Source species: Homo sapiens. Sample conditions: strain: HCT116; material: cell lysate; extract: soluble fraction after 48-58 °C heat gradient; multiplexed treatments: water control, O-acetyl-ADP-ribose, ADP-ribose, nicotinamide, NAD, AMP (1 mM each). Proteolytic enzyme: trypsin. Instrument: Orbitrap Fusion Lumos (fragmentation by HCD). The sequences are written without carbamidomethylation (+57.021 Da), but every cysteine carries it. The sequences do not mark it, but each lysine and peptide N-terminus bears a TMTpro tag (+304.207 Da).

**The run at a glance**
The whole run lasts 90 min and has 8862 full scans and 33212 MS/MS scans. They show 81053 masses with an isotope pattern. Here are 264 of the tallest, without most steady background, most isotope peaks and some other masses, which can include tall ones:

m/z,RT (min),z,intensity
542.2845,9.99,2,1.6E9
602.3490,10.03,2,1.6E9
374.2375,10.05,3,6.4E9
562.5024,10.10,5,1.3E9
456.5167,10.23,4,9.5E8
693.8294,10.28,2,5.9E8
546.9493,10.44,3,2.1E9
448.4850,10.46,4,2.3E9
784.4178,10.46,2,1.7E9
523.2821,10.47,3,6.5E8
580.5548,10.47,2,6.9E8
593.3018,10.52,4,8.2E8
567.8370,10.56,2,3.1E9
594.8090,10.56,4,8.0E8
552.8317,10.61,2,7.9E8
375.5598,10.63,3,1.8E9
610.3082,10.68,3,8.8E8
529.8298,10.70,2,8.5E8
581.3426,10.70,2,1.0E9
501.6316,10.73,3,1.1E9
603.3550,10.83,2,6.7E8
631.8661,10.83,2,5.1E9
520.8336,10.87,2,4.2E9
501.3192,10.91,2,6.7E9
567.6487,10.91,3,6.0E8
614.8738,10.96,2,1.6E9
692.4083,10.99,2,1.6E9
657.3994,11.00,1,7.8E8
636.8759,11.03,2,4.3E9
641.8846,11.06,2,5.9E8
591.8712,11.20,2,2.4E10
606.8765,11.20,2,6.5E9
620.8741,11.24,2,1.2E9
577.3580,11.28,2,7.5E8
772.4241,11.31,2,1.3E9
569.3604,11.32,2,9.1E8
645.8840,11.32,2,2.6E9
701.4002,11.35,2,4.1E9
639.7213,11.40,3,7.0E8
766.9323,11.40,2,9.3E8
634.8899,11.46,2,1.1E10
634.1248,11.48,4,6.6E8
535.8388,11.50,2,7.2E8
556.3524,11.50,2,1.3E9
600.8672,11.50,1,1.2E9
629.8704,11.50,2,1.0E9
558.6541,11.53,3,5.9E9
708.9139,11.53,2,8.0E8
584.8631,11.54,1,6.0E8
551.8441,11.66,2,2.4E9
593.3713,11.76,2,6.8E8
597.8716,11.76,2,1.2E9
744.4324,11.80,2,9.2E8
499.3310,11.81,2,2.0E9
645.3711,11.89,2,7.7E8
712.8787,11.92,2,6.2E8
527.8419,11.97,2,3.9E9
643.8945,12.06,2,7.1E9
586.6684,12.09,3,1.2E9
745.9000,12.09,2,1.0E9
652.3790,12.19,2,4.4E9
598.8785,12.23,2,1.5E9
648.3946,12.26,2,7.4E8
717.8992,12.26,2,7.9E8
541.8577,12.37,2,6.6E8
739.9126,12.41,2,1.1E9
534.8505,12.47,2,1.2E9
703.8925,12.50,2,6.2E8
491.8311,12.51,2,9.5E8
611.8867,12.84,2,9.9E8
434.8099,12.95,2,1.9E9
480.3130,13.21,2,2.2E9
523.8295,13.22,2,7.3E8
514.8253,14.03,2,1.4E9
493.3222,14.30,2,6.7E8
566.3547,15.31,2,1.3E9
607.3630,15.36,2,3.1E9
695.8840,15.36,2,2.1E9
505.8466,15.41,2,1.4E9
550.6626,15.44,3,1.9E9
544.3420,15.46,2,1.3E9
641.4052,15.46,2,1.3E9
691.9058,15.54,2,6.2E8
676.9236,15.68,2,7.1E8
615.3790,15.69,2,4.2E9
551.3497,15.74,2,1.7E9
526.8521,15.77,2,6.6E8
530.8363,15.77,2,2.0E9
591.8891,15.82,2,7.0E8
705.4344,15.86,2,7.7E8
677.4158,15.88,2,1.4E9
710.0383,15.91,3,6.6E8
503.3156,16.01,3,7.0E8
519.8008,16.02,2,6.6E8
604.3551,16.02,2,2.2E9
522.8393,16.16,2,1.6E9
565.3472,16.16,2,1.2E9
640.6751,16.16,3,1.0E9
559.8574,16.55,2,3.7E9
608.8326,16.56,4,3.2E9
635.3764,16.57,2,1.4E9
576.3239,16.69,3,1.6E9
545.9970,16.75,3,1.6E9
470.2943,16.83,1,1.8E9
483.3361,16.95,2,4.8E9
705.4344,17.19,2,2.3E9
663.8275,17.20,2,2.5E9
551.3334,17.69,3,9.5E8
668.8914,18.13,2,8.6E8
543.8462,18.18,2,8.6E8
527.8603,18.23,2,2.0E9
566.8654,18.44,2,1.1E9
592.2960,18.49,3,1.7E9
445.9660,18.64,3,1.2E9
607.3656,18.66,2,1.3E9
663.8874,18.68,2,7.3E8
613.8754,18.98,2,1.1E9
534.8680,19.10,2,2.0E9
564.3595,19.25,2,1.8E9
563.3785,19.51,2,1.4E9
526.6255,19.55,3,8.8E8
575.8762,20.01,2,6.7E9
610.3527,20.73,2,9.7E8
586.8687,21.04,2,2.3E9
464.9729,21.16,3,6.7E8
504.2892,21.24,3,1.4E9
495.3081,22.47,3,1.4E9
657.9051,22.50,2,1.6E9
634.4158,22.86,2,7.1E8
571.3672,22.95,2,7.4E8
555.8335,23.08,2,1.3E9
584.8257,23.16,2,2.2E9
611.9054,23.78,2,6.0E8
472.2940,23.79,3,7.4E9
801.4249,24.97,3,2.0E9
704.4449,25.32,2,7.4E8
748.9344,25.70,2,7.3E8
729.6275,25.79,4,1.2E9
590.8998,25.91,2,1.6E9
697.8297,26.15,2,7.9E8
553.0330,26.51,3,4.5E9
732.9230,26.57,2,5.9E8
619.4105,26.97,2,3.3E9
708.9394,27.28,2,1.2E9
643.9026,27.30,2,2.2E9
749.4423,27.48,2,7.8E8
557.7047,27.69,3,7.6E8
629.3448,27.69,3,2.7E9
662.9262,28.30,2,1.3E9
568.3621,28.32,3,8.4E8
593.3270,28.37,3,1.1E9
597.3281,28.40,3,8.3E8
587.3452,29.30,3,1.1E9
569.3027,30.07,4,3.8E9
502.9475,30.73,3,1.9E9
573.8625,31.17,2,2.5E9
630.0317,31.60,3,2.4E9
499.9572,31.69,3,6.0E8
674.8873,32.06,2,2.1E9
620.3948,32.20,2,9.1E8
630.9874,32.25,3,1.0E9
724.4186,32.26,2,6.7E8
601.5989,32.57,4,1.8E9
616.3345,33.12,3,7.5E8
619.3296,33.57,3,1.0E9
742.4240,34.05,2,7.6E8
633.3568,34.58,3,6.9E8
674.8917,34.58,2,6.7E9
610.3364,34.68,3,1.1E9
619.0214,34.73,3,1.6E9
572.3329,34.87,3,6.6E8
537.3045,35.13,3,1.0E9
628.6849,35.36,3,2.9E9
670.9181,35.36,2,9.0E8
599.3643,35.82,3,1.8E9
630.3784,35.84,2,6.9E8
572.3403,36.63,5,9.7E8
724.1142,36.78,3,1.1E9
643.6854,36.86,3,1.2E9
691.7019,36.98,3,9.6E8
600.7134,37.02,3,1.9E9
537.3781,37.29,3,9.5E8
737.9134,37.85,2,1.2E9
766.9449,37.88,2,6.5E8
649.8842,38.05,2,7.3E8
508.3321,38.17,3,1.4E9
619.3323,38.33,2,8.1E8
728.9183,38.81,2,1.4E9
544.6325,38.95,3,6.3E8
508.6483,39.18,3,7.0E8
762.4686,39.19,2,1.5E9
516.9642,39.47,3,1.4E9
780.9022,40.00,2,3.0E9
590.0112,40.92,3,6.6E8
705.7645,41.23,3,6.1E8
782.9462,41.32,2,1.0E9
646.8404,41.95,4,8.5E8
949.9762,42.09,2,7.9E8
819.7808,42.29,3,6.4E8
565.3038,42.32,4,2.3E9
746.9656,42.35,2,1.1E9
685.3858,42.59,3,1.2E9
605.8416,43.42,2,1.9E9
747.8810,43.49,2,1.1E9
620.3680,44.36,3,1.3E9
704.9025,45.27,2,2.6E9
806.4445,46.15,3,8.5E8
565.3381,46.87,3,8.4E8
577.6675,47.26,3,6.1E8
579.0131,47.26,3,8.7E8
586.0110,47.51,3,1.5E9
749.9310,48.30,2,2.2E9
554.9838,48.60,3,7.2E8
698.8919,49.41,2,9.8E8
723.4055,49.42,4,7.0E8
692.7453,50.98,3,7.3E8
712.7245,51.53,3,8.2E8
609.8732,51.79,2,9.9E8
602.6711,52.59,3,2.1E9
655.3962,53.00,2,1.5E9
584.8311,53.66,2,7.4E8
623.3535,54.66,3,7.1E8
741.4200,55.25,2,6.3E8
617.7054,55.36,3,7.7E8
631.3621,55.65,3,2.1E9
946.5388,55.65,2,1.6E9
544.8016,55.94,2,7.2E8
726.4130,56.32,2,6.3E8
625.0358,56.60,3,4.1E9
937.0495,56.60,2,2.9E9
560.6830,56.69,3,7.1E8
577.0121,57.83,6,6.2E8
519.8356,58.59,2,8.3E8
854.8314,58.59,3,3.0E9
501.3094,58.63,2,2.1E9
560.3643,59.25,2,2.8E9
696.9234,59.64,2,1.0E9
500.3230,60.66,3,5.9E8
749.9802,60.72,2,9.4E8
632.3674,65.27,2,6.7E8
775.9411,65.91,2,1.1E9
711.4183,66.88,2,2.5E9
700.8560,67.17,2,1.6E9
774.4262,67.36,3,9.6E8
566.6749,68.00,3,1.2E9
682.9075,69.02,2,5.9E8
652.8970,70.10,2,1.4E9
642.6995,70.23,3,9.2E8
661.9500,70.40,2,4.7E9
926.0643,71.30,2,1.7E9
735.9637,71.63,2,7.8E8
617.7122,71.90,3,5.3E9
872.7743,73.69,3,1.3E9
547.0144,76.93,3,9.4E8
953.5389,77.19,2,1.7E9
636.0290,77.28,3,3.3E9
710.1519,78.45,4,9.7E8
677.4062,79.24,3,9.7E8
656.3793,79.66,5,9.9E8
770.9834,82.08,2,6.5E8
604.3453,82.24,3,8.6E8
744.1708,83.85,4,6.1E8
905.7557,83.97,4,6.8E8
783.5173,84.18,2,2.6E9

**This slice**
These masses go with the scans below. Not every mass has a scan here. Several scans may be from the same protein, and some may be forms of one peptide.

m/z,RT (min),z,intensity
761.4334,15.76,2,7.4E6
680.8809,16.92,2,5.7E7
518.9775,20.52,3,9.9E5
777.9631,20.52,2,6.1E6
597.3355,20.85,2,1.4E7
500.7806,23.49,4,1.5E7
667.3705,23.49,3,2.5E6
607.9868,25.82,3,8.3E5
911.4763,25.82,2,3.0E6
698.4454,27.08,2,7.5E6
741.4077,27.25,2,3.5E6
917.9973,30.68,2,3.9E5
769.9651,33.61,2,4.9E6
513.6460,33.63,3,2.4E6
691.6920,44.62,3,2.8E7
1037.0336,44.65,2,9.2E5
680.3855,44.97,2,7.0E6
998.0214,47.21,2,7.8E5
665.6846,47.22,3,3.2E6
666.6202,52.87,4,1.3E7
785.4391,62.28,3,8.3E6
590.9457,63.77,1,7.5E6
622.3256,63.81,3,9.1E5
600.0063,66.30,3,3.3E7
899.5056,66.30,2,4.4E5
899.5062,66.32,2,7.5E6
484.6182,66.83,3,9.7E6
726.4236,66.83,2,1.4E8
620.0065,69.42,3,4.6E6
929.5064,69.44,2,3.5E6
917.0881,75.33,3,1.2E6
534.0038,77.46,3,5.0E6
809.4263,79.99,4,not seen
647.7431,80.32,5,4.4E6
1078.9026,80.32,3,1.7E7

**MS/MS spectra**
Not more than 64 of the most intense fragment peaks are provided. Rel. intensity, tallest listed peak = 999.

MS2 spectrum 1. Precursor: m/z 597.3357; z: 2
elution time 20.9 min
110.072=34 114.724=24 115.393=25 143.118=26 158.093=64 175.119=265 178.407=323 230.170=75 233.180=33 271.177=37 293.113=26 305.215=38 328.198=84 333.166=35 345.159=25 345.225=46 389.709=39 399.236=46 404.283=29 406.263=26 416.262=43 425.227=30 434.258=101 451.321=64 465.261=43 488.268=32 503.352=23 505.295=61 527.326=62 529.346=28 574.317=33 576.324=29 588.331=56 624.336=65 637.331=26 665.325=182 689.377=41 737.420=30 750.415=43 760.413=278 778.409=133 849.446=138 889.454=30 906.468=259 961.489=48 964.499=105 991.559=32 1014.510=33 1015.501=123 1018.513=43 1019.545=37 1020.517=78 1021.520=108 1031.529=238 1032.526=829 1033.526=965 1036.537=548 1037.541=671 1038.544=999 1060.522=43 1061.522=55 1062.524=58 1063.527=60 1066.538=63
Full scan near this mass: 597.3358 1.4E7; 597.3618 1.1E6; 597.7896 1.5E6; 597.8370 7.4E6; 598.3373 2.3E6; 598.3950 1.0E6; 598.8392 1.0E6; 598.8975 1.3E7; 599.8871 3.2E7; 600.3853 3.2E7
Proposed peptide: EACLAGLR
Conf.: 99%
Next best: none
Assignments: 175.119: y1, 345.225: y3, 416.262: y4, 529.346: y5, 689.377: y6, 760.413: y7, 434.258: b1, 505.295: b2, 665.325: b3, 778.409: b4, 849.446: b5, 906.468: b6, 1019.545: b7, 158.093: y1-NH3, 271.177: y2-NH3, 328.198: y3-NH3, 399.236: y4-NH3, 406.263: a1, 637.331: a3, 750.415: a4, 991.559: a7, 588.331: p-H2O^2+, 345.159: internal ACL, 305.215: whole tag

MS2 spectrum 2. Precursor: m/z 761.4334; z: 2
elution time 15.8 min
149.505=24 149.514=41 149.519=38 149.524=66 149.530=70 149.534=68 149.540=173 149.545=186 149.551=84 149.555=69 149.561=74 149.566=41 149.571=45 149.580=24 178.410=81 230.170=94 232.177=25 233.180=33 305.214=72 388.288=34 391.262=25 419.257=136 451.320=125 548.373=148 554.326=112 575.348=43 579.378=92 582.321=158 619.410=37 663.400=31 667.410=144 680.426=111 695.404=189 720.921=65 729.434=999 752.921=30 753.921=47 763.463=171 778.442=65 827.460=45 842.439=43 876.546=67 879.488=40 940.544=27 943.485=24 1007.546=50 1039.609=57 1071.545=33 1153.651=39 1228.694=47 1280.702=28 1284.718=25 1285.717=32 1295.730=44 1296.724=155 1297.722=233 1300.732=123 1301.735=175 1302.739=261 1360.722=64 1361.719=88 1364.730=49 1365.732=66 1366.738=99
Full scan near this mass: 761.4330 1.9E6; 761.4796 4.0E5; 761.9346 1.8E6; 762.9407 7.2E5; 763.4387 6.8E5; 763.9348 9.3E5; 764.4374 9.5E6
Proposed peptide: NYIM[Oxidation]TQK
Conf.: 99%
Next best: none
Assignments: 451.320: y1, 579.378: y2, 680.426: y3, 827.460: y4, 940.544: y5, 419.257: b1, 582.321: b2, 695.404: b3, 842.439: b4, 943.485: b5, 1071.545: b6, 663.400: y3-NH3, 763.463: y4-CH4SO, 876.546: y5-CH4SO, 1039.609: y6-CH4SO, 778.442: b4-CH4SO, 879.488: b5-CH4SO, 1007.546: b6-CH4SO, 391.262: a1, 554.326: a2, 667.410: a3, 729.434: p-CH4SO^2+, 752.921: p-NH3^2+, 305.214: whole tag

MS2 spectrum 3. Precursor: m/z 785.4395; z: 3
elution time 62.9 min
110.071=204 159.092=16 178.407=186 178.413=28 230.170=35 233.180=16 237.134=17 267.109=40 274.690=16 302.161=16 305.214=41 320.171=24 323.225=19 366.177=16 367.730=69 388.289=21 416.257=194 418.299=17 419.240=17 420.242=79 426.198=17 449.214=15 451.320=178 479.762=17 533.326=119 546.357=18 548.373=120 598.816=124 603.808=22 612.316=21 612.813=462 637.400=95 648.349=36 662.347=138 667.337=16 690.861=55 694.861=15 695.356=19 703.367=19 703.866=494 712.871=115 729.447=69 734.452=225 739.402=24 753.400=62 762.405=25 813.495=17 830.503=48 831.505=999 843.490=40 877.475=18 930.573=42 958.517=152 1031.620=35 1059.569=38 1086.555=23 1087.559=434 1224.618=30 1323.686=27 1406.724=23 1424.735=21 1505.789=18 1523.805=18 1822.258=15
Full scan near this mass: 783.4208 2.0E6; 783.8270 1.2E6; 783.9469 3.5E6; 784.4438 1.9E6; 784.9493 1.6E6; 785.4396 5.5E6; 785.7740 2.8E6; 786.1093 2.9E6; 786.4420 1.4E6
Proposed peptide: DLPVNDEHVTVPPWK
Conf.: 99%
Next best: none
Assignments: 451.320: y1, 637.400: y2, 734.452: y3, 367.730: y3^2+, 831.505: y4, 416.257: y4^2+, 930.573: y5, 1031.620: y6, 420.242: b1, 533.326: b2, 729.447: b4, 843.490: b5, 958.517: b6, 1087.559: b7, 1224.618: b8, 612.813: b8^2+, 1323.686: b9, 662.347: b9^2+, 1424.735: b10, 712.871: b10^2+, 1523.805: b11, 762.405: b11^2+, 813.495: y4-H2O, 603.808: b8-H2O^2+, 1406.724: b10-H2O, 703.866: b10-H2O^2+, 1505.789: b11-H2O, 753.400: b11-H2O^2+, 1059.569: a7, 237.134: internal HV, 267.109: internal EH, 366.177: internal EHV, 426.198: internal PVND, 110.071: H immonium, 159.092: W immonium, 305.214: whole tag

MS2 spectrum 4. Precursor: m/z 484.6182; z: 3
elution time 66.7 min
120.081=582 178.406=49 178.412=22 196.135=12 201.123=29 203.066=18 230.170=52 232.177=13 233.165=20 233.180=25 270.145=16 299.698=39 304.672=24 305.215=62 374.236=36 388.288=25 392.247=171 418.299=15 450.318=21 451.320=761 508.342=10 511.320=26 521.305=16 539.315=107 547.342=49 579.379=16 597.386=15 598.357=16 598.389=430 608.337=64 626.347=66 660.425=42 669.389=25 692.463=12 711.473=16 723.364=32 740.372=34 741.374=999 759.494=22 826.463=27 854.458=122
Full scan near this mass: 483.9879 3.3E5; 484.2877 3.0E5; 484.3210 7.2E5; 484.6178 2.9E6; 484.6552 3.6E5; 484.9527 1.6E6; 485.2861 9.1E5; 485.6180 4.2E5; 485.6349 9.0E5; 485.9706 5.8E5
Proposed peptide: SFSDLFK
Conf.: 98%
Next best: none
Assignments: 451.320: y1, 598.389: y2, 299.698: y2^2+, 711.473: y3, 392.247: b1, 539.315: b2, 626.347: b3, 741.374: b4, 854.458: b5, 521.305: b2-H2O, 608.337: b3-H2O, 723.364: b4-H2O, 511.320: a2, 598.357: a3, 826.463: a5, 203.066: internal SD, 120.081: F immonium, 305.215: whole tag

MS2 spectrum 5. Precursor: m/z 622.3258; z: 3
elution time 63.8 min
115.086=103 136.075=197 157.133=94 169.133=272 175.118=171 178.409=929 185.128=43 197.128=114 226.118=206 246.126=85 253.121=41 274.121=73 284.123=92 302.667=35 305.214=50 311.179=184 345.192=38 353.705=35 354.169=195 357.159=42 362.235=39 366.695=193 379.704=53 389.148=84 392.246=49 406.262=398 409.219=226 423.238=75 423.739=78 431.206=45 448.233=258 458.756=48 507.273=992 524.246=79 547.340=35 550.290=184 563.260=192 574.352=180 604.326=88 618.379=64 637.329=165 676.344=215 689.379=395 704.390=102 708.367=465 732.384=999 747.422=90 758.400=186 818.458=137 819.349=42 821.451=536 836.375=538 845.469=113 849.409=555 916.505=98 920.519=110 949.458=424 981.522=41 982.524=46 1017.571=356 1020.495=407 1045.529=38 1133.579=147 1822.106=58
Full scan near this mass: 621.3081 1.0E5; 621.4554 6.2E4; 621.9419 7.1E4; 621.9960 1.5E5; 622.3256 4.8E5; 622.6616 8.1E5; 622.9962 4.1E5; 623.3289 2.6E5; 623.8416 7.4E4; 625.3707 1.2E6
Proposed peptide: SDPQIAICLDCLR
Conf.: 99%
Next best: none
Assignments: 175.118: y1, 448.233: y3, 563.260: y4, 676.344: y5, 836.375: y6, 949.458: y7, 1020.495: y8, 1133.579: y9, 392.246: b1, 507.273: b2, 604.326: b3, 732.384: b4, 845.469: b5, 916.505: b6, 431.206: y3-NH3, 819.349: y6-NH3, 704.390: a4, 389.148: internal CLD, 305.214: whole tag

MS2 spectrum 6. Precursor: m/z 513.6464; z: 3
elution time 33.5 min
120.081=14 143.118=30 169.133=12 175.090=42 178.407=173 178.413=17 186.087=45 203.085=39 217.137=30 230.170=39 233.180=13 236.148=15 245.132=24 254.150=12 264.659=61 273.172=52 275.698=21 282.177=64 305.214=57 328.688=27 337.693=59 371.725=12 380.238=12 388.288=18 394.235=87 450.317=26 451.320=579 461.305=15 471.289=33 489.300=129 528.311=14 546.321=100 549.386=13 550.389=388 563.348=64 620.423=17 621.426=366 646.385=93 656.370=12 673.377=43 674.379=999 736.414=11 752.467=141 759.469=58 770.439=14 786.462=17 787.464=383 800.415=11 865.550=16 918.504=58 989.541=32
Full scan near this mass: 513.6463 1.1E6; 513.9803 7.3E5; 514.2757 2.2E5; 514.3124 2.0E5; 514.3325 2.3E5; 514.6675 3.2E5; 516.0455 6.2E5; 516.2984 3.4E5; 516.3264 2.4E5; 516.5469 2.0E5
Proposed peptide: PSGQIMAVK
Conf.: 99%
Next best: none
Assignments: 451.320: y1, 550.389: y2, 275.698: y2^2+, 621.426: y3, 752.467: y4, 865.550: y5, 489.300: b2, 546.321: b3, 674.379: b4, 787.464: b5, 918.504: b6, 989.541: b7, 471.289: b2-H2O, 528.311: b3-H2O, 656.370: b4-H2O, 770.439: b5-NH3, 461.305: a2, 646.385: a4, 759.469: a5, 175.090: internal MA-CO, 186.087: internal GQ, 203.085: internal MA, 217.137: internal IM-CO, 245.132: internal IM, 305.214: whole tag

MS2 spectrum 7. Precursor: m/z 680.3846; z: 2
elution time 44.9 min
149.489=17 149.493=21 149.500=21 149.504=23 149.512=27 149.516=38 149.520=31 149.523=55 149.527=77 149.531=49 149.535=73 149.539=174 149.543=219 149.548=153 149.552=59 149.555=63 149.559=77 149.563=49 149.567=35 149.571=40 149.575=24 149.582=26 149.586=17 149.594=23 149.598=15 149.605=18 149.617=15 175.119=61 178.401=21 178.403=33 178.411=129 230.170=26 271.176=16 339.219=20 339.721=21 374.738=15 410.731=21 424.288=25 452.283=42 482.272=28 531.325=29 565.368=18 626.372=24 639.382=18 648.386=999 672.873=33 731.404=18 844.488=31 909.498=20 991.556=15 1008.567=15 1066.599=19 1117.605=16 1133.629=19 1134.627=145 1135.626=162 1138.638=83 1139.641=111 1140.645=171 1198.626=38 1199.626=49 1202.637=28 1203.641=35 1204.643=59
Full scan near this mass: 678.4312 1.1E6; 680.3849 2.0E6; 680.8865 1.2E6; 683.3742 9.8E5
Proposed peptide: FLSSM[Oxidation]SVLR
Conf.: 90%
Next best: none
Assignments: 175.119: y1, 452.283: b1, 565.368: b2, 271.176: y2-NH3, 731.404: y7-CH4SO, 844.488: y8-CH4SO, 909.498: b6-CH4SO, 1008.567: b7-CH4SO, 424.288: a1, 648.386: p-CH4SO^2+

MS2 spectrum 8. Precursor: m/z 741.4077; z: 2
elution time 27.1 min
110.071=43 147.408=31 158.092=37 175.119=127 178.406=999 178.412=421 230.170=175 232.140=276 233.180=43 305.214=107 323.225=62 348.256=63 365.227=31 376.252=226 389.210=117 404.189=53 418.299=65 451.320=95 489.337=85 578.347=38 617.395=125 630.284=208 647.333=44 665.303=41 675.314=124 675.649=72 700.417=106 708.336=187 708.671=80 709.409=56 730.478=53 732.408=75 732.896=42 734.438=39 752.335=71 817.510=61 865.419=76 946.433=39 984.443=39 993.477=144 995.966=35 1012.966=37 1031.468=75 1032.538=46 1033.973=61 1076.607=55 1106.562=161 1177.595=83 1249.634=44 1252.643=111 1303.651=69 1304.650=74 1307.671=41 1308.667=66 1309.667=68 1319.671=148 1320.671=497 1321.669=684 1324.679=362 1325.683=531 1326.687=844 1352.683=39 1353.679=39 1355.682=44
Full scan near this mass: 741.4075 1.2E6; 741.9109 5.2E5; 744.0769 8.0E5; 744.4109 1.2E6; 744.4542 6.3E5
Proposed peptide: AIQLSMQGSSR
Conf.: 99%
Next best: none
Assignments: 175.119: y1, 665.303: y6, 752.335: y7, 865.419: y8, 993.477: y9, 1106.562: y10, 376.252: b1, 489.337: b2, 617.395: b3, 730.478: b4, 817.510: b5, 1076.607: b7, 158.092: y1-NH3, 348.256: a1, 732.408: p-H2O^2+, 732.896: p-NH3^2+, 305.214: whole tag

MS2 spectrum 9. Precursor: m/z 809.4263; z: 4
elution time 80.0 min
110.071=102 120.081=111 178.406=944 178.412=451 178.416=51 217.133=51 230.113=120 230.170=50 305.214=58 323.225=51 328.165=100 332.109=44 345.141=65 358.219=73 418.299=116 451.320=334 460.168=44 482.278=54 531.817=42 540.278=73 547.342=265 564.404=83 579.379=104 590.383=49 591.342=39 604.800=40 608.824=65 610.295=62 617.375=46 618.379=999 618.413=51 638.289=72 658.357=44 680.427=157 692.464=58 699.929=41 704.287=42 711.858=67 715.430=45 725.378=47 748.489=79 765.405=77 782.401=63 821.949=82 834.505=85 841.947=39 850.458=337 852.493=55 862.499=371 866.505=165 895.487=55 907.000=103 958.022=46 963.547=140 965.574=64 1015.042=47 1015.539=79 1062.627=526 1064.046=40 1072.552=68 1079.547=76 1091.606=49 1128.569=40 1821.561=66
Proposed peptide: LEAPFTQDDTLGLENSHPVWTQK
Conf.: 99%
Next best: none
Assignments: 451.320: y1, 579.379: y2, 680.427: y3, 866.505: y4, 965.574: y5, 1062.627: y6, 531.817: y6^2+, 765.405: y10^2+, 821.949: y11^2+, 850.458: y12^2+, 907.000: y13^2+, 1015.042: y15^2+, 1072.552: y16^2+, 418.299: b1, 547.342: b2, 618.379: b3, 715.430: b4, 862.499: b5, 963.547: b6, 1091.606: b7, 591.342: y7-H2O^2+, 841.947: y12-NH3^2+, 1064.046: y16-NH3^2+, 590.383: a3, 834.505: a5, 230.113: internal TQ, 332.109: internal DDT, 345.141: internal TQD, 460.168: internal TQDD, 704.287: internal PFTQDD, 110.071: H immonium, 120.081: F immonium, 305.214: whole tag, 1015.539: y15^2+ 13C
Looks chimeric with: GFSEGLWEIENNPTVK (3+, m/z 810.11): 725.378: b4, 748.489: y4, 782.401: b5, 895.487: b6

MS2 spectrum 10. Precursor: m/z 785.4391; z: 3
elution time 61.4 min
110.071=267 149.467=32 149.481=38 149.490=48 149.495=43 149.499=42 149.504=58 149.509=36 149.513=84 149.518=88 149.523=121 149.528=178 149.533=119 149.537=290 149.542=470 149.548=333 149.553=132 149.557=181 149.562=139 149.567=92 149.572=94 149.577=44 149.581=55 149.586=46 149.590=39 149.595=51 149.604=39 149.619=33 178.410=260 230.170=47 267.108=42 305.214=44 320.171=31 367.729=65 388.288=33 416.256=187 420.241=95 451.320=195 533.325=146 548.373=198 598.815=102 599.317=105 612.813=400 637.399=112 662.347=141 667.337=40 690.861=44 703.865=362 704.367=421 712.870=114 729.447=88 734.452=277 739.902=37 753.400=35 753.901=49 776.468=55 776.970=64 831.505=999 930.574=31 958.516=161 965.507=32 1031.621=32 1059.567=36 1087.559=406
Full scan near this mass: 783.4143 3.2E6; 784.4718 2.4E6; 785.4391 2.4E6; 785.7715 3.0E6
The same precursor as scan 3, but 2 min earlier. Shared peaks include that scan's y1, y2, y3, y3^2+, y4, y4^2+, y5 and y6.
Proposed peptide: DLPVNDEHVTVPPWK
Conf.: 99%
Next best: none
Assignments: 451.320: y1, 637.399: y2, 734.452: y3, 367.729: y3^2+, 831.505: y4, 416.256: y4^2+, 930.574: y5, 1031.621: y6, 420.241: b1, 533.325: b2, 729.447: b4, 958.516: b6, 1087.559: b7, 612.813: b8^2+, 662.347: b9^2+, 712.870: b10^2+, 703.865: b10-H2O^2+, 753.400: b11-H2O^2+, 1059.567: a7, 267.108: internal EH, 110.071: H immonium, 305.214: whole tag, 704.367: b10-H2O^2+ 13C, 753.901: b11-H2O^2+ 13C

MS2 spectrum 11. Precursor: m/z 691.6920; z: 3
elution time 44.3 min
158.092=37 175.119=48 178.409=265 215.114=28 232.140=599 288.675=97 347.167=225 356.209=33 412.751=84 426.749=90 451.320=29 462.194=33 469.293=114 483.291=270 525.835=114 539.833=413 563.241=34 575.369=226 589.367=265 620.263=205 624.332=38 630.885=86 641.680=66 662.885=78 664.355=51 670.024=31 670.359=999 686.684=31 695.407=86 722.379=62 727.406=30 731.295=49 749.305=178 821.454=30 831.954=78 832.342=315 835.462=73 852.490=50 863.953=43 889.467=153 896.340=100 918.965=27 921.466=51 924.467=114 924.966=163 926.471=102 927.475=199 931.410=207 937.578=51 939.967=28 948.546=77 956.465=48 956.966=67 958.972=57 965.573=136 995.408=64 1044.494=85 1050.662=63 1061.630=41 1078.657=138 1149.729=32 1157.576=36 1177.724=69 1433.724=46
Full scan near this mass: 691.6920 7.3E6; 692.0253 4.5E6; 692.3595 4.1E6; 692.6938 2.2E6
Proposed peptide: RDYLLLVM[Oxidation]EGTDDGR
Conf.: 99%
Next best: none
Assignments: 175.119: y1, 232.140: y2, 347.167: y3, 462.194: y4, 563.241: y5, 620.263: y6, 749.305: y7, 896.340: y8, 995.408: y9, 288.675: b2^2+, 852.490: b4, 426.749: b4^2+, 965.573: b5, 483.291: b5^2+, 1078.657: b6, 539.833: b6^2+, 1177.724: b7, 589.367: b7^2+, 662.885: b8^2+, 727.406: b9^2+, 863.953: b12^2+, 921.466: b13^2+, 158.092: y1-NH3, 215.114: y2-NH3, 731.295: y7-H2O, 832.342: y8-CH4SO, 931.410: y9-CH4SO, 1044.494: y10-CH4SO, 1157.576: y11-CH4SO, 1433.724: y13-CH4SO, 722.379: b3-NH3, 835.462: b4-NH3, 948.546: b5-NH3, 1061.630: b6-NH3, 937.578: a5, 1050.662: a6, 1149.729: a7, 670.359: p-CH4SO^3+

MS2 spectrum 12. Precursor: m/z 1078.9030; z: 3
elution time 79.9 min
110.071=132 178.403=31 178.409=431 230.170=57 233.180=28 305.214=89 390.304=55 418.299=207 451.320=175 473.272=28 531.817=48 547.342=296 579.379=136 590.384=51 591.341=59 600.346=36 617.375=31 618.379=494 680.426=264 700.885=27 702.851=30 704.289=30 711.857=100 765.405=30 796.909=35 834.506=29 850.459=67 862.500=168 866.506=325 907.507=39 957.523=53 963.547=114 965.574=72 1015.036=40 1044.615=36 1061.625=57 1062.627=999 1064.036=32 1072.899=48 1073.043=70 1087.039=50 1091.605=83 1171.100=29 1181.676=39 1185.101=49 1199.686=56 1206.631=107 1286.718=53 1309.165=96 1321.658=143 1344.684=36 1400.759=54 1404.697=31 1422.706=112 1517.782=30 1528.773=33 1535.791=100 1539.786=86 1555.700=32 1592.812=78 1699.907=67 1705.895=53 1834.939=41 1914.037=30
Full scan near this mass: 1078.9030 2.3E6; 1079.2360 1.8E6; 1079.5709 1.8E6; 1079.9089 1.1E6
Same neutral mass as scan 9, at another charge and at about the same time. The peaks in common include that scan's y3, y4, y5, y6, y6^2+, y10^2+, y12^2+ and y15^2+.
Proposed peptide: LEAPFTQDDTLGLENSHPVWTQK
Conf.: 99%
Next best: none
Assignments: 451.320: y1, 579.379: y2, 680.426: y3, 866.506: y4, 965.574: y5, 1062.627: y6, 531.817: y6^2+, 1199.686: y7, 600.346: y7^2+, 1286.718: y8, 1400.759: y9, 700.885: y9^2+, 765.405: y10^2+, 1699.907: y12, 850.459: y12^2+, 1914.037: y14, 957.523: y14^2+, 1015.036: y15^2+, 1309.165: y20^2+, 1344.684: y21^2+, 418.299: b1, 547.342: b2, 618.379: b3, 862.500: b5, 963.547: b6, 1091.605: b7, 1206.631: b8, 1321.658: b9, 1422.706: b10, 1535.791: b11, 1592.812: b12, 1705.895: b13, 1834.939: b14, 1087.039: b17^2+, 1185.101: b19^2+, 1044.615: y6-H2O, 1181.676: y7-H2O, 591.341: y7-H2O^2+, 1064.036: y16-NH3^2+, 1404.697: b10-H2O, 1517.782: b11-H2O, 390.304: a1, 590.384: a3, 834.506: a5, 1072.899: p-H2O^3+, 704.289: internal PFTQDD, 110.071: H immonium, 305.214: whole tag

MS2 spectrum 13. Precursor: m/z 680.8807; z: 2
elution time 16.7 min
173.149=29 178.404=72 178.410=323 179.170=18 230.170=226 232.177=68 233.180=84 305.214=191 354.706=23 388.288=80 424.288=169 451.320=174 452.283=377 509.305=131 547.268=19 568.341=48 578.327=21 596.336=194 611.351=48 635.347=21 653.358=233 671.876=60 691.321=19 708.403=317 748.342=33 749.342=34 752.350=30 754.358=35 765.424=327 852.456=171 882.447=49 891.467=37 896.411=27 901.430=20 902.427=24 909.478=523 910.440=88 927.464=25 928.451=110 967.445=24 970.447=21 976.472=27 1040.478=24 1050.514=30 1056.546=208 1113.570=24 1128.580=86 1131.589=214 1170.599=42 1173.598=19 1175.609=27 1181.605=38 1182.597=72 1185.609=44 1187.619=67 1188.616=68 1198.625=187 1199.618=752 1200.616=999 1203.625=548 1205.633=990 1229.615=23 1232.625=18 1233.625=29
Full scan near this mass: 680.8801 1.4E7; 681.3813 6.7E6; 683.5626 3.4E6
Proposed peptide: FGSGPCK
Conf.: 99%
Next best: none
Assignments: 451.320: y1, 611.351: y2, 708.403: y3, 765.424: y4, 852.456: y5, 909.478: y6, 452.283: b1, 509.305: b2, 596.336: b3, 653.358: b4, 910.440: b6, 891.467: y6-H2O, 578.327: b3-H2O, 635.347: b4-H2O, 424.288: a1, 568.341: a3, 882.447: a6, 671.876: p-H2O^2+, 305.214: whole tag

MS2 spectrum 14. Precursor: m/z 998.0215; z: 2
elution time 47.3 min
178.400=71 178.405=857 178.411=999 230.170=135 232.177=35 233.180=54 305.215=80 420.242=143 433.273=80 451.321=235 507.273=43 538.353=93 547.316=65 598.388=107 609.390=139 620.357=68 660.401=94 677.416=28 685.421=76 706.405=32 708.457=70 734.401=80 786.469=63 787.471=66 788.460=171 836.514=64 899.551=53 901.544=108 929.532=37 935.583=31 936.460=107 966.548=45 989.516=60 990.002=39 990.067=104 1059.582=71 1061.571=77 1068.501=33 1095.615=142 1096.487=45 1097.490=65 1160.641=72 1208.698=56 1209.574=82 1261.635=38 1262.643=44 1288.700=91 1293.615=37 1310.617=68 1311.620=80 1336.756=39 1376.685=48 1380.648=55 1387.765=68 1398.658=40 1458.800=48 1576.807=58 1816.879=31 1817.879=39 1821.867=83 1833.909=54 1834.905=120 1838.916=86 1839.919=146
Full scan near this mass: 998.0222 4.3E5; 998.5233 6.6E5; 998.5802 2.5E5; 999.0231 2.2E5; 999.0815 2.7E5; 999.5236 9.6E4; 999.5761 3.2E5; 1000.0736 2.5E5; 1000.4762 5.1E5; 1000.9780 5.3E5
Proposed peptide: DSLNSDCLTSFK
Conf.: 99%
Next best: none
Assignments: 451.321: y1, 598.388: y2, 685.421: y3, 786.469: y4, 899.551: y5, 1059.582: y6, 1261.635: y8, 420.242: b1, 507.273: b2, 620.357: b3, 734.401: b4, 936.460: b6, 1096.487: b7, 1209.574: b8, 1310.617: b9, 706.405: a4, 1068.501: a7, 989.516: p-NH3^2+, 305.215: whole tag, 1262.643: y8 13C, 1311.620: b9 13C
Looks chimeric with: QNLQLCVQVASK (2+, m/z 998.58): 538.353: y2, 547.316: b2, 609.390: y3, 660.401: b3, 708.457: y4, 788.460: b4, 836.514: y5, 901.544: b5, 935.583: y6, 1061.571: b6, 1095.615: y7, 1160.641: b7, 1208.698: y8, 1288.700: b8, 1336.756: y9, 1387.765: b9, 1458.800: b10

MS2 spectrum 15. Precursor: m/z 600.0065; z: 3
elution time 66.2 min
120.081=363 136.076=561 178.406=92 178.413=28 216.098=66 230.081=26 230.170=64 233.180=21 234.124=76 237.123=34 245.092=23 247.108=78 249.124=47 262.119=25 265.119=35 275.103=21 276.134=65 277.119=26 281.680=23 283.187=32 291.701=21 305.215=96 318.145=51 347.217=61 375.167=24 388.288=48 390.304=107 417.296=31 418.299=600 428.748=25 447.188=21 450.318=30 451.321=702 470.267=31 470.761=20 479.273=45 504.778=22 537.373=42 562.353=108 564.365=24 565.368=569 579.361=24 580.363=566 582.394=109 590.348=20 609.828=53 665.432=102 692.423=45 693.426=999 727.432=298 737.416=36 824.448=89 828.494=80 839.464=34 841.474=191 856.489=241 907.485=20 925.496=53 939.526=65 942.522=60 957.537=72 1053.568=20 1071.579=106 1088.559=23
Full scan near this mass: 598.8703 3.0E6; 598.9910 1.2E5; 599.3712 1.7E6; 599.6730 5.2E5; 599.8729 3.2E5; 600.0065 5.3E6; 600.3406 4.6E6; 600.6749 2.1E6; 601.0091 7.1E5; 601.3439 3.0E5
Proposed peptide: IFQYTNFEK
Conf.: 99%
Next best: none
Assignments: 451.321: y1, 580.363: y2, 727.432: y3, 841.474: y4, 942.522: y5, 418.299: b1, 565.368: b2, 693.426: b3, 856.489: b4, 957.537: b5, 1071.579: b6, 562.353: y2-H2O, 281.680: y2-H2O^2+, 824.448: y4-NH3, 925.496: y5-NH3, 1088.559: y6-NH3, 839.464: b4-NH3, 939.526: b5-H2O, 1053.568: b6-H2O, 390.304: a1, 537.373: a2, 665.432: a3, 828.494: a4, 216.098: internal TN, 234.124: internal NF-CO, 237.123: internal YT-CO, 247.108: internal YT-H2O, 249.124: internal FE-CO, 262.119: internal NF, 265.119: internal YT, 276.134: internal FQ, 277.119: internal FE, 120.081: F immonium, 136.076: Y immonium, 305.215: whole tag

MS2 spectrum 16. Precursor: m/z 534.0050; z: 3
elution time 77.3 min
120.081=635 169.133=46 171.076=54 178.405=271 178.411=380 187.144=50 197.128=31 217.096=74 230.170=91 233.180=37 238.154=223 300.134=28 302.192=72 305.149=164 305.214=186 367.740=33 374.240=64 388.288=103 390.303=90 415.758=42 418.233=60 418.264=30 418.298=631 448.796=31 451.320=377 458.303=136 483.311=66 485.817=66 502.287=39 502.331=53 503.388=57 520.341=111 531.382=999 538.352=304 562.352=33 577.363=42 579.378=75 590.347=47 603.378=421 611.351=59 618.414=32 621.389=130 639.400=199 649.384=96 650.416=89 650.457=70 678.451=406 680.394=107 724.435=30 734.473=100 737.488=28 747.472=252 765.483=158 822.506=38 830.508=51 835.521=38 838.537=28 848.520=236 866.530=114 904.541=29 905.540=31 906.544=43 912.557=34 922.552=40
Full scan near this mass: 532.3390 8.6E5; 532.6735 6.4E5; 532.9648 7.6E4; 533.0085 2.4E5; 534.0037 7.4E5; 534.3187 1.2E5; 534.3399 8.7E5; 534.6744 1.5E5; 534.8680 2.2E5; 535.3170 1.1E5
Proposed peptide: LIFSTIT[Dehydrated]SK
Conf.: 50%
Next best: LIFST[Dehydrated]ITSK (25%); LIFSTITS[Dehydrated]K (5%); anything else (20%)
Assignments, taking the likeliest candidate: 451.320: y1, 538.352: y2, 621.389: y3, 734.473: y4, 367.740: y4^2+, 835.521: y5, 418.264: y5^2+, 922.552: y6, 418.298: b1, 531.382: b2, 678.451: b3, 765.483: b4, 866.530: b5, 520.341: y2-H2O, 603.378: y3-H2O, 302.192: y3-H2O^2+, 904.541: y6-H2O, 747.472: b4-H2O, 848.520: b5-H2O, 390.303: a1, 503.388: a2, 650.457: a3, 737.488: a4, 838.537: a5, 169.133: internal IT[Dehydrated]-CO, 171.076: internal T[Dehydrated]S, 197.128: internal IT[Dehydrated], 120.081: F immonium, 305.214: whole tag, 905.540: y6-H2O 13C

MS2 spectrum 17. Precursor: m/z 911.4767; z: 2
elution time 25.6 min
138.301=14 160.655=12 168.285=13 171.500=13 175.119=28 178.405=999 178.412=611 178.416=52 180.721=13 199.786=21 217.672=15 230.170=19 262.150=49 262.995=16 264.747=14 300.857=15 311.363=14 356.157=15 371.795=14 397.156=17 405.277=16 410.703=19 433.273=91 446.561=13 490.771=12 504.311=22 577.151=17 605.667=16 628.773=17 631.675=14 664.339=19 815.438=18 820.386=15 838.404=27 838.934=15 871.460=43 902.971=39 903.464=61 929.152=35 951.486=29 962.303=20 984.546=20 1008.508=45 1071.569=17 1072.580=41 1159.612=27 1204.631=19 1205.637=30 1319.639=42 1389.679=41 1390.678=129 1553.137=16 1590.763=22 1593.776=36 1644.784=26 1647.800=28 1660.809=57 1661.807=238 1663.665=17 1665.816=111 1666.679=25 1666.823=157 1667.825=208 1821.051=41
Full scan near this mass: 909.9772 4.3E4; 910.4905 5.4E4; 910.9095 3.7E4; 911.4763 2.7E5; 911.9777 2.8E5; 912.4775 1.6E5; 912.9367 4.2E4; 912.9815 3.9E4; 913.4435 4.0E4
Proposed peptide: QACSSLGPVLNESR
Conf.: 90%
Next best: none
Assignments: 175.119: y1, 262.150: y2, 871.460: y8, 984.546: y9, 1071.569: y10, 1389.679: y13, 433.273: b1, 504.311: b2, 664.339: b3, 838.404: b5, 951.486: b6, 1008.508: b7, 1204.631: b9, 820.386: b5-H2O, 405.277: a1

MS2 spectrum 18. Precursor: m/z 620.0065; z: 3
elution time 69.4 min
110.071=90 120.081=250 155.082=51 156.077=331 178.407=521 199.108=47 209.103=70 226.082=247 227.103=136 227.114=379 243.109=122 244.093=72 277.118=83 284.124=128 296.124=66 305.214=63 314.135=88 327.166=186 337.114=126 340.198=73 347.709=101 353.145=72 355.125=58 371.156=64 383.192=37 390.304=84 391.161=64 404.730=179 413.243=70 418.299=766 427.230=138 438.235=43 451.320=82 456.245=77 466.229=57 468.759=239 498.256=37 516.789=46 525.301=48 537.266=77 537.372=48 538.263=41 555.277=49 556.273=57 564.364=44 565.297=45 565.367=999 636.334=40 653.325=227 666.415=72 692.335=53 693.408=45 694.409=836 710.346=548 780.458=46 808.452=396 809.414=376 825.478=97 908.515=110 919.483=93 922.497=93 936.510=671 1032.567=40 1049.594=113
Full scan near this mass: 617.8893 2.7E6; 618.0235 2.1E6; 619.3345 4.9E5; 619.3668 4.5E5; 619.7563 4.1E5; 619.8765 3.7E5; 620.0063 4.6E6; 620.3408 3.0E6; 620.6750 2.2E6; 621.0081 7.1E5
Proposed peptide: LFENQLVGPESIAH
Conf.: 99%
Next best: none
Assignments: 156.077: y1, 227.114: y2, 340.198: y3, 427.230: y4, 556.273: y5, 653.325: y6, 327.166: y6^2+, 710.346: y7, 809.414: y8, 922.497: y9, 418.299: b1, 565.367: b2, 694.409: b3, 808.452: b4, 936.510: b5, 1049.594: b6, 209.103: y2-H2O, 538.263: y5-H2O, 692.335: y7-H2O, 919.483: b5-NH3, 1032.567: b6-NH3, 390.304: a1, 537.372: a2, 666.415: a3, 780.458: a4, 908.515: a5, 155.082: internal GP, 199.108: internal PE-CO, 226.082: internal EN-H2O, 227.103: internal PE, 243.109: internal NQ, 244.093: internal EN, 277.118: internal FE, 284.124: internal GPE, 296.124: internal PES-H2O, 314.135: internal PES, 371.156: internal GPES, 383.192: internal VGPE, 391.161: internal FEN, 498.256: internal PESIA, 110.071: H immonium, 120.081: F immonium, 305.214: whole tag

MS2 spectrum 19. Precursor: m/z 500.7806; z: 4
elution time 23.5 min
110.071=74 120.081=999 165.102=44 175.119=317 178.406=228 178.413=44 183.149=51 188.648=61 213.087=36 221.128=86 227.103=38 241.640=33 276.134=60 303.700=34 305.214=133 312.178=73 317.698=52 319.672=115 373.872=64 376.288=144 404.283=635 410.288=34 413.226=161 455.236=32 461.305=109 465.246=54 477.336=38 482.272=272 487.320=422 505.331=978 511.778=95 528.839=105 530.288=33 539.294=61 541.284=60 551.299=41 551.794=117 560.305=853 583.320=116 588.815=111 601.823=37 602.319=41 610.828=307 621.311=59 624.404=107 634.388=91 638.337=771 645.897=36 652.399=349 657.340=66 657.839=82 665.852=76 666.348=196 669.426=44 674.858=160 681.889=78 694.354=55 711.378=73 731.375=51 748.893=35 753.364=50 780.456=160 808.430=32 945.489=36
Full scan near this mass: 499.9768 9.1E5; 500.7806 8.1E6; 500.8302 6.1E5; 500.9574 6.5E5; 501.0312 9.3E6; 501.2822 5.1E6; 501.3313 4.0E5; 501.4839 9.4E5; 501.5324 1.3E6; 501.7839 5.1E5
Proposed peptide: VTFQTPLRDPQTHR
Conf.: 99%
Next best: none
Assignments: 175.119: y1, 312.178: y2, 413.226: y3, 541.284: y4, 638.337: y5, 319.672: y5^2+, 753.364: y6, 455.236: y7^2+, 511.778: y8^2+, 560.305: y9^2+, 373.872: y9^3+, 610.828: y10^2+, 674.858: y11^2+, 404.283: b1, 505.331: b2, 652.399: b3, 780.456: b4, 681.889: b9^2+, 621.311: y5-NH3, 551.299: y9-H2O^2+, 551.794: y9-NH3^2+, 601.823: y10-H2O^2+, 602.319: y10-NH3^2+, 665.852: y11-H2O^2+, 666.348: y11-NH3^2+, 487.320: b2-H2O, 634.388: b3-H2O, 376.288: a1, 477.336: a2, 624.404: a3, 213.087: internal DP, 276.134: internal FQ, 482.272: internal PLRD, 110.071: H immonium, 120.081: F immonium, 305.214: whole tag

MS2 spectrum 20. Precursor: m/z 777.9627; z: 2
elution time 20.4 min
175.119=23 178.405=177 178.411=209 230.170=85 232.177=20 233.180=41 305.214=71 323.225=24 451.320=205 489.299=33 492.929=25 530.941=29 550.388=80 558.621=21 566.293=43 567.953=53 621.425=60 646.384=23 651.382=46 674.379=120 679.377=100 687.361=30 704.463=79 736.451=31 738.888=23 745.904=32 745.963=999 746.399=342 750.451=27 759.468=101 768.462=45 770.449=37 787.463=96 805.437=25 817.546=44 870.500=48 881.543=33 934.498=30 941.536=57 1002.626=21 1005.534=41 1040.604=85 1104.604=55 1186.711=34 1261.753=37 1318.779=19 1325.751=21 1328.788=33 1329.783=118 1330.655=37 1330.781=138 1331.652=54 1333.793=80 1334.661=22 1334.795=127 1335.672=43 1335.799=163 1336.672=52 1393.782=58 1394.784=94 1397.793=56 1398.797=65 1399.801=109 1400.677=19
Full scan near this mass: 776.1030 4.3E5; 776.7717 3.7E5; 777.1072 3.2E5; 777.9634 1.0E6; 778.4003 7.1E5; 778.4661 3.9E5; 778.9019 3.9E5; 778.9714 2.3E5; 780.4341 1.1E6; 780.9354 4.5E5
Compared with scan 6, the neutral mass is about 15.99 Da heavier. The peaks in common include scan 6's b2, b4, b5, y1, y2 and y3. Shifted by that mass: that scan's b6 to 934.498, b7 to 1005.534, y4 to 768.462, y5 to 881.543.
Proposed peptide: PSGQIM[Oxidation]AVK
Conf.: 99%
Next best: none
Assignments: 451.320: y1, 550.388: y2, 621.425: y3, 768.462: y4, 881.543: y5, 489.299: b2, 674.379: b4, 787.463: b5, 934.498: b6, 1005.534: b7, 1104.604: b8, 704.463: y4-CH4SO, 750.451: y4-H2O, 817.546: y5-CH4SO, 1002.626: y7-CH4SO, 870.500: b6-CH4SO, 941.536: b7-CH4SO, 1040.604: b8-CH4SO, 646.384: a4, 759.468: a5, 745.963: p-CH4SO^2+, 305.214: whole tag

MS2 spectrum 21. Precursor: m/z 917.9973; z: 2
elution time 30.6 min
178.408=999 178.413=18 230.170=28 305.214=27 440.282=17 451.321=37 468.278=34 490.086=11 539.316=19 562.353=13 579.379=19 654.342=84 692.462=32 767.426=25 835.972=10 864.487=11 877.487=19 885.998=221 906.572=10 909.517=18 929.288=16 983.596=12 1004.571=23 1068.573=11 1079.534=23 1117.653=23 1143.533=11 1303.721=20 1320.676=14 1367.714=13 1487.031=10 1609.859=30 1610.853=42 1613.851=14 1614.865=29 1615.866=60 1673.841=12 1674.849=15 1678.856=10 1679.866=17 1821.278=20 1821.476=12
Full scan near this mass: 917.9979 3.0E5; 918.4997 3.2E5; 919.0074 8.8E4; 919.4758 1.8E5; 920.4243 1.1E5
Proposed peptide: YADIGGM[Oxidation]DIQK
Conf.: 99%
Next best: none
Assignments: 451.321: y1, 579.379: y2, 692.462: y3, 1068.573: y7, 1367.714: y10, 468.278: b1, 539.316: b2, 654.342: b3, 767.426: b4, 1143.533: b8, 562.353: y2-NH3, 1004.571: y7-CH4SO, 1117.653: y8-CH4SO, 1303.721: y10-CH4SO, 1079.534: b8-CH4SO, 1320.676: b10-CH4SO, 440.282: a1, 885.998: p-CH4SO^2+, 305.214: whole tag

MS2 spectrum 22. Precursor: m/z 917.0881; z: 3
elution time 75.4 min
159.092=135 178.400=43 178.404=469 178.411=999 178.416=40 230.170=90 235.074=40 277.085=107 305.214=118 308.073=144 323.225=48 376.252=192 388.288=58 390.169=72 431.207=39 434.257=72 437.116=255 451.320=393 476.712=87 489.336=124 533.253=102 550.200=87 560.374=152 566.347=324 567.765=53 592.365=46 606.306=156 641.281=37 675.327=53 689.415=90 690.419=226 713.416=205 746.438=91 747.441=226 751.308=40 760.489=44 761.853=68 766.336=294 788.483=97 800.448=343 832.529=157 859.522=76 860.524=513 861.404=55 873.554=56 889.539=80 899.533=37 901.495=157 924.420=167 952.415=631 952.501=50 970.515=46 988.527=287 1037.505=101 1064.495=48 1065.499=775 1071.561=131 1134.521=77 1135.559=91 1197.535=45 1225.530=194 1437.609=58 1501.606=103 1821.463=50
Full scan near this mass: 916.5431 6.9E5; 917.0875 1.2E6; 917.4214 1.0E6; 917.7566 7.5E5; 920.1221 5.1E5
Proposed peptide: EGDCWICM[Oxidation]ELM[Oxidation]STSFDK
Conf.: 99%
Next best: none
Assignments: 451.320: y1, 566.347: y2, 713.416: y3, 800.448: y4, 901.495: y5, 988.527: y6, 1135.559: y7, 434.257: b1, 606.306: b3, 766.336: b4, 952.415: b5, 1065.499: b6, 1225.530: b7, 1501.606: b9, 970.515: y6-H2O, 1071.561: y7-CH4SO, 1437.609: b9-CH4SO, 924.420: a5, 1037.505: a6, 1197.535: a7, 235.074: internal M[Oxidation]S, 277.085: internal M[Oxidation]E, 308.073: internal CM[Oxidation], 390.169: internal M[Oxidation]EL, 437.116: internal CM[Oxidation]E, 550.200: internal ICM[Oxidation]E, 159.092: W immonium, 305.214: whole tag

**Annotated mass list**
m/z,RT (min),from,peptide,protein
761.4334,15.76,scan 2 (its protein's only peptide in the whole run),NYIM[Oxidation]TQK,HSD17B7 (rests on one peptide)
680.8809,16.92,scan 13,FGSGPCK,APMAP
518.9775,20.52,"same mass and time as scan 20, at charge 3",PSGQIM[Oxidation]AVK,MAP2K4 (or a close relative)
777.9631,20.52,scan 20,PSGQIM[Oxidation]AVK,MAP2K4 (or a close relative)
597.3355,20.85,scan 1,EACLAGLR,PGGT1B
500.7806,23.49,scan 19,VTFQTPLRDPQTHR,TACC3
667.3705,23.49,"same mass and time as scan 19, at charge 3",VTFQTPLRDPQTHR,TACC3
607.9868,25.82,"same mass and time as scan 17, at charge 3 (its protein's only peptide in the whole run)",QACSSLGPVLNESR,SH3RF1 (rests on one peptide)
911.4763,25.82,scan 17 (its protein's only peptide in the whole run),QACSSLGPVLNESR,SH3RF1 (rests on one peptide)
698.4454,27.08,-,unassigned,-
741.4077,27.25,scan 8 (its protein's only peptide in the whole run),AIQLSMQGSSR,ATXN3 (rests on one peptide)
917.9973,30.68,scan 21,YADIGGM[Oxidation]DIQK,PSMC4
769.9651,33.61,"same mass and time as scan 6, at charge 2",PSGQIMAVK,MAP2K4 (or a close relative)
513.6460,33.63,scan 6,PSGQIMAVK,MAP2K4 (or a close relative)
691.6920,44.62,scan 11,RDYLLLVM[Oxidation]EGTDDGR,APMAP
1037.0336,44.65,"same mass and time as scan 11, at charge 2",RDYLLLVM[Oxidation]EGTDDGR,APMAP
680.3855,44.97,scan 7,FLSSM[Oxidation]SVLR,CCNA2
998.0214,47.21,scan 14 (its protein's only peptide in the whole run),DSLNSDCLTSFK,FANCB (rests on one peptide)
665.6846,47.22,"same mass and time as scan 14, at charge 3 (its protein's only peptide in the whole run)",DSLNSDCLTSFK,FANCB (rests on one peptide)
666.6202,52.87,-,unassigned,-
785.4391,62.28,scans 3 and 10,DLPVNDEHVTVPPWK,CCNA2
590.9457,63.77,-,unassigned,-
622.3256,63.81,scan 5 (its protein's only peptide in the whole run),SDPQIAICLDCLR,PCGF5 (rests on one peptide)
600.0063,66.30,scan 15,IFQYTNFEK,PGGT1B
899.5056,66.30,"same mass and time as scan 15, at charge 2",IFQYTNFEK,PGGT1B
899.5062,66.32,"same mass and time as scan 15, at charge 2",IFQYTNFEK,PGGT1B
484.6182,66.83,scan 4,SFSDLFK,TACC3
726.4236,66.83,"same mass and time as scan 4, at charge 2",SFSDLFK,TACC3
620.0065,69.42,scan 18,LFENQLVGPESIAH,APMAP
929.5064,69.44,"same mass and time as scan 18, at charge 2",LFENQLVGPESIAH,APMAP
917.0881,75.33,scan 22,EGDCWICM[Oxidation]ELM[Oxidation]STSFDK,MAP2K4
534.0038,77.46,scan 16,LIFSTIT[Dehydrated]SK (site uncertain),PSMC4
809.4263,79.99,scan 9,LEAPFTQDDTLGLENSHPVWTQK,TACC3
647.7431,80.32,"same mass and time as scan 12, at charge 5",LEAPFTQDDTLGLENSHPVWTQK,TACC3
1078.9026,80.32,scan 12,LEAPFTQDDTLGLENSHPVWTQK,TACC3

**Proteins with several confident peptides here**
- Scans 1 and 15: 2 peptides of Geranylgeranyl transferase type-1 subunit beta (PGGT1B, P53609). These scans cover residues 145-152 and 285-293 of its 377 residues.
- Scans 3, 7 and 10: 2 peptides of Cyclin-A2 (CCNA2, P20248). These scans cover residues 77-91 and 242-250 of its 432 residues.
- Scans 4, 9, 12 and 19: 3 peptides of Transforming acidic coiled-coil-containing protein 3 (TACC3, Q9Y6A5). These scans cover residues 55-68, 78-100 and 721-727 of its 838 residues.
- Scans 6, 20 and 22: 2 peptides of Dual specificity mitogen-activated protein kinase kinase 4 (MAP2K4, P45985). These scans cover residues 123-131 and 171-187 of its 399 residues. 1 of the peptides could also come from a close relative.
- Scans 11, 13 and 18: 3 peptides of Adipocyte plasma membrane-associated protein (APMAP, Q9HDC9). These scans cover residues 94-107, 135-141 and 224-238 of its 416 residues.
- Scans 16 and 21: 2 peptides of 26S proteasome regulatory subunit 6B (PSMC4, P43686). These scans cover residues 164-174 and 343-351 of its 418 residues.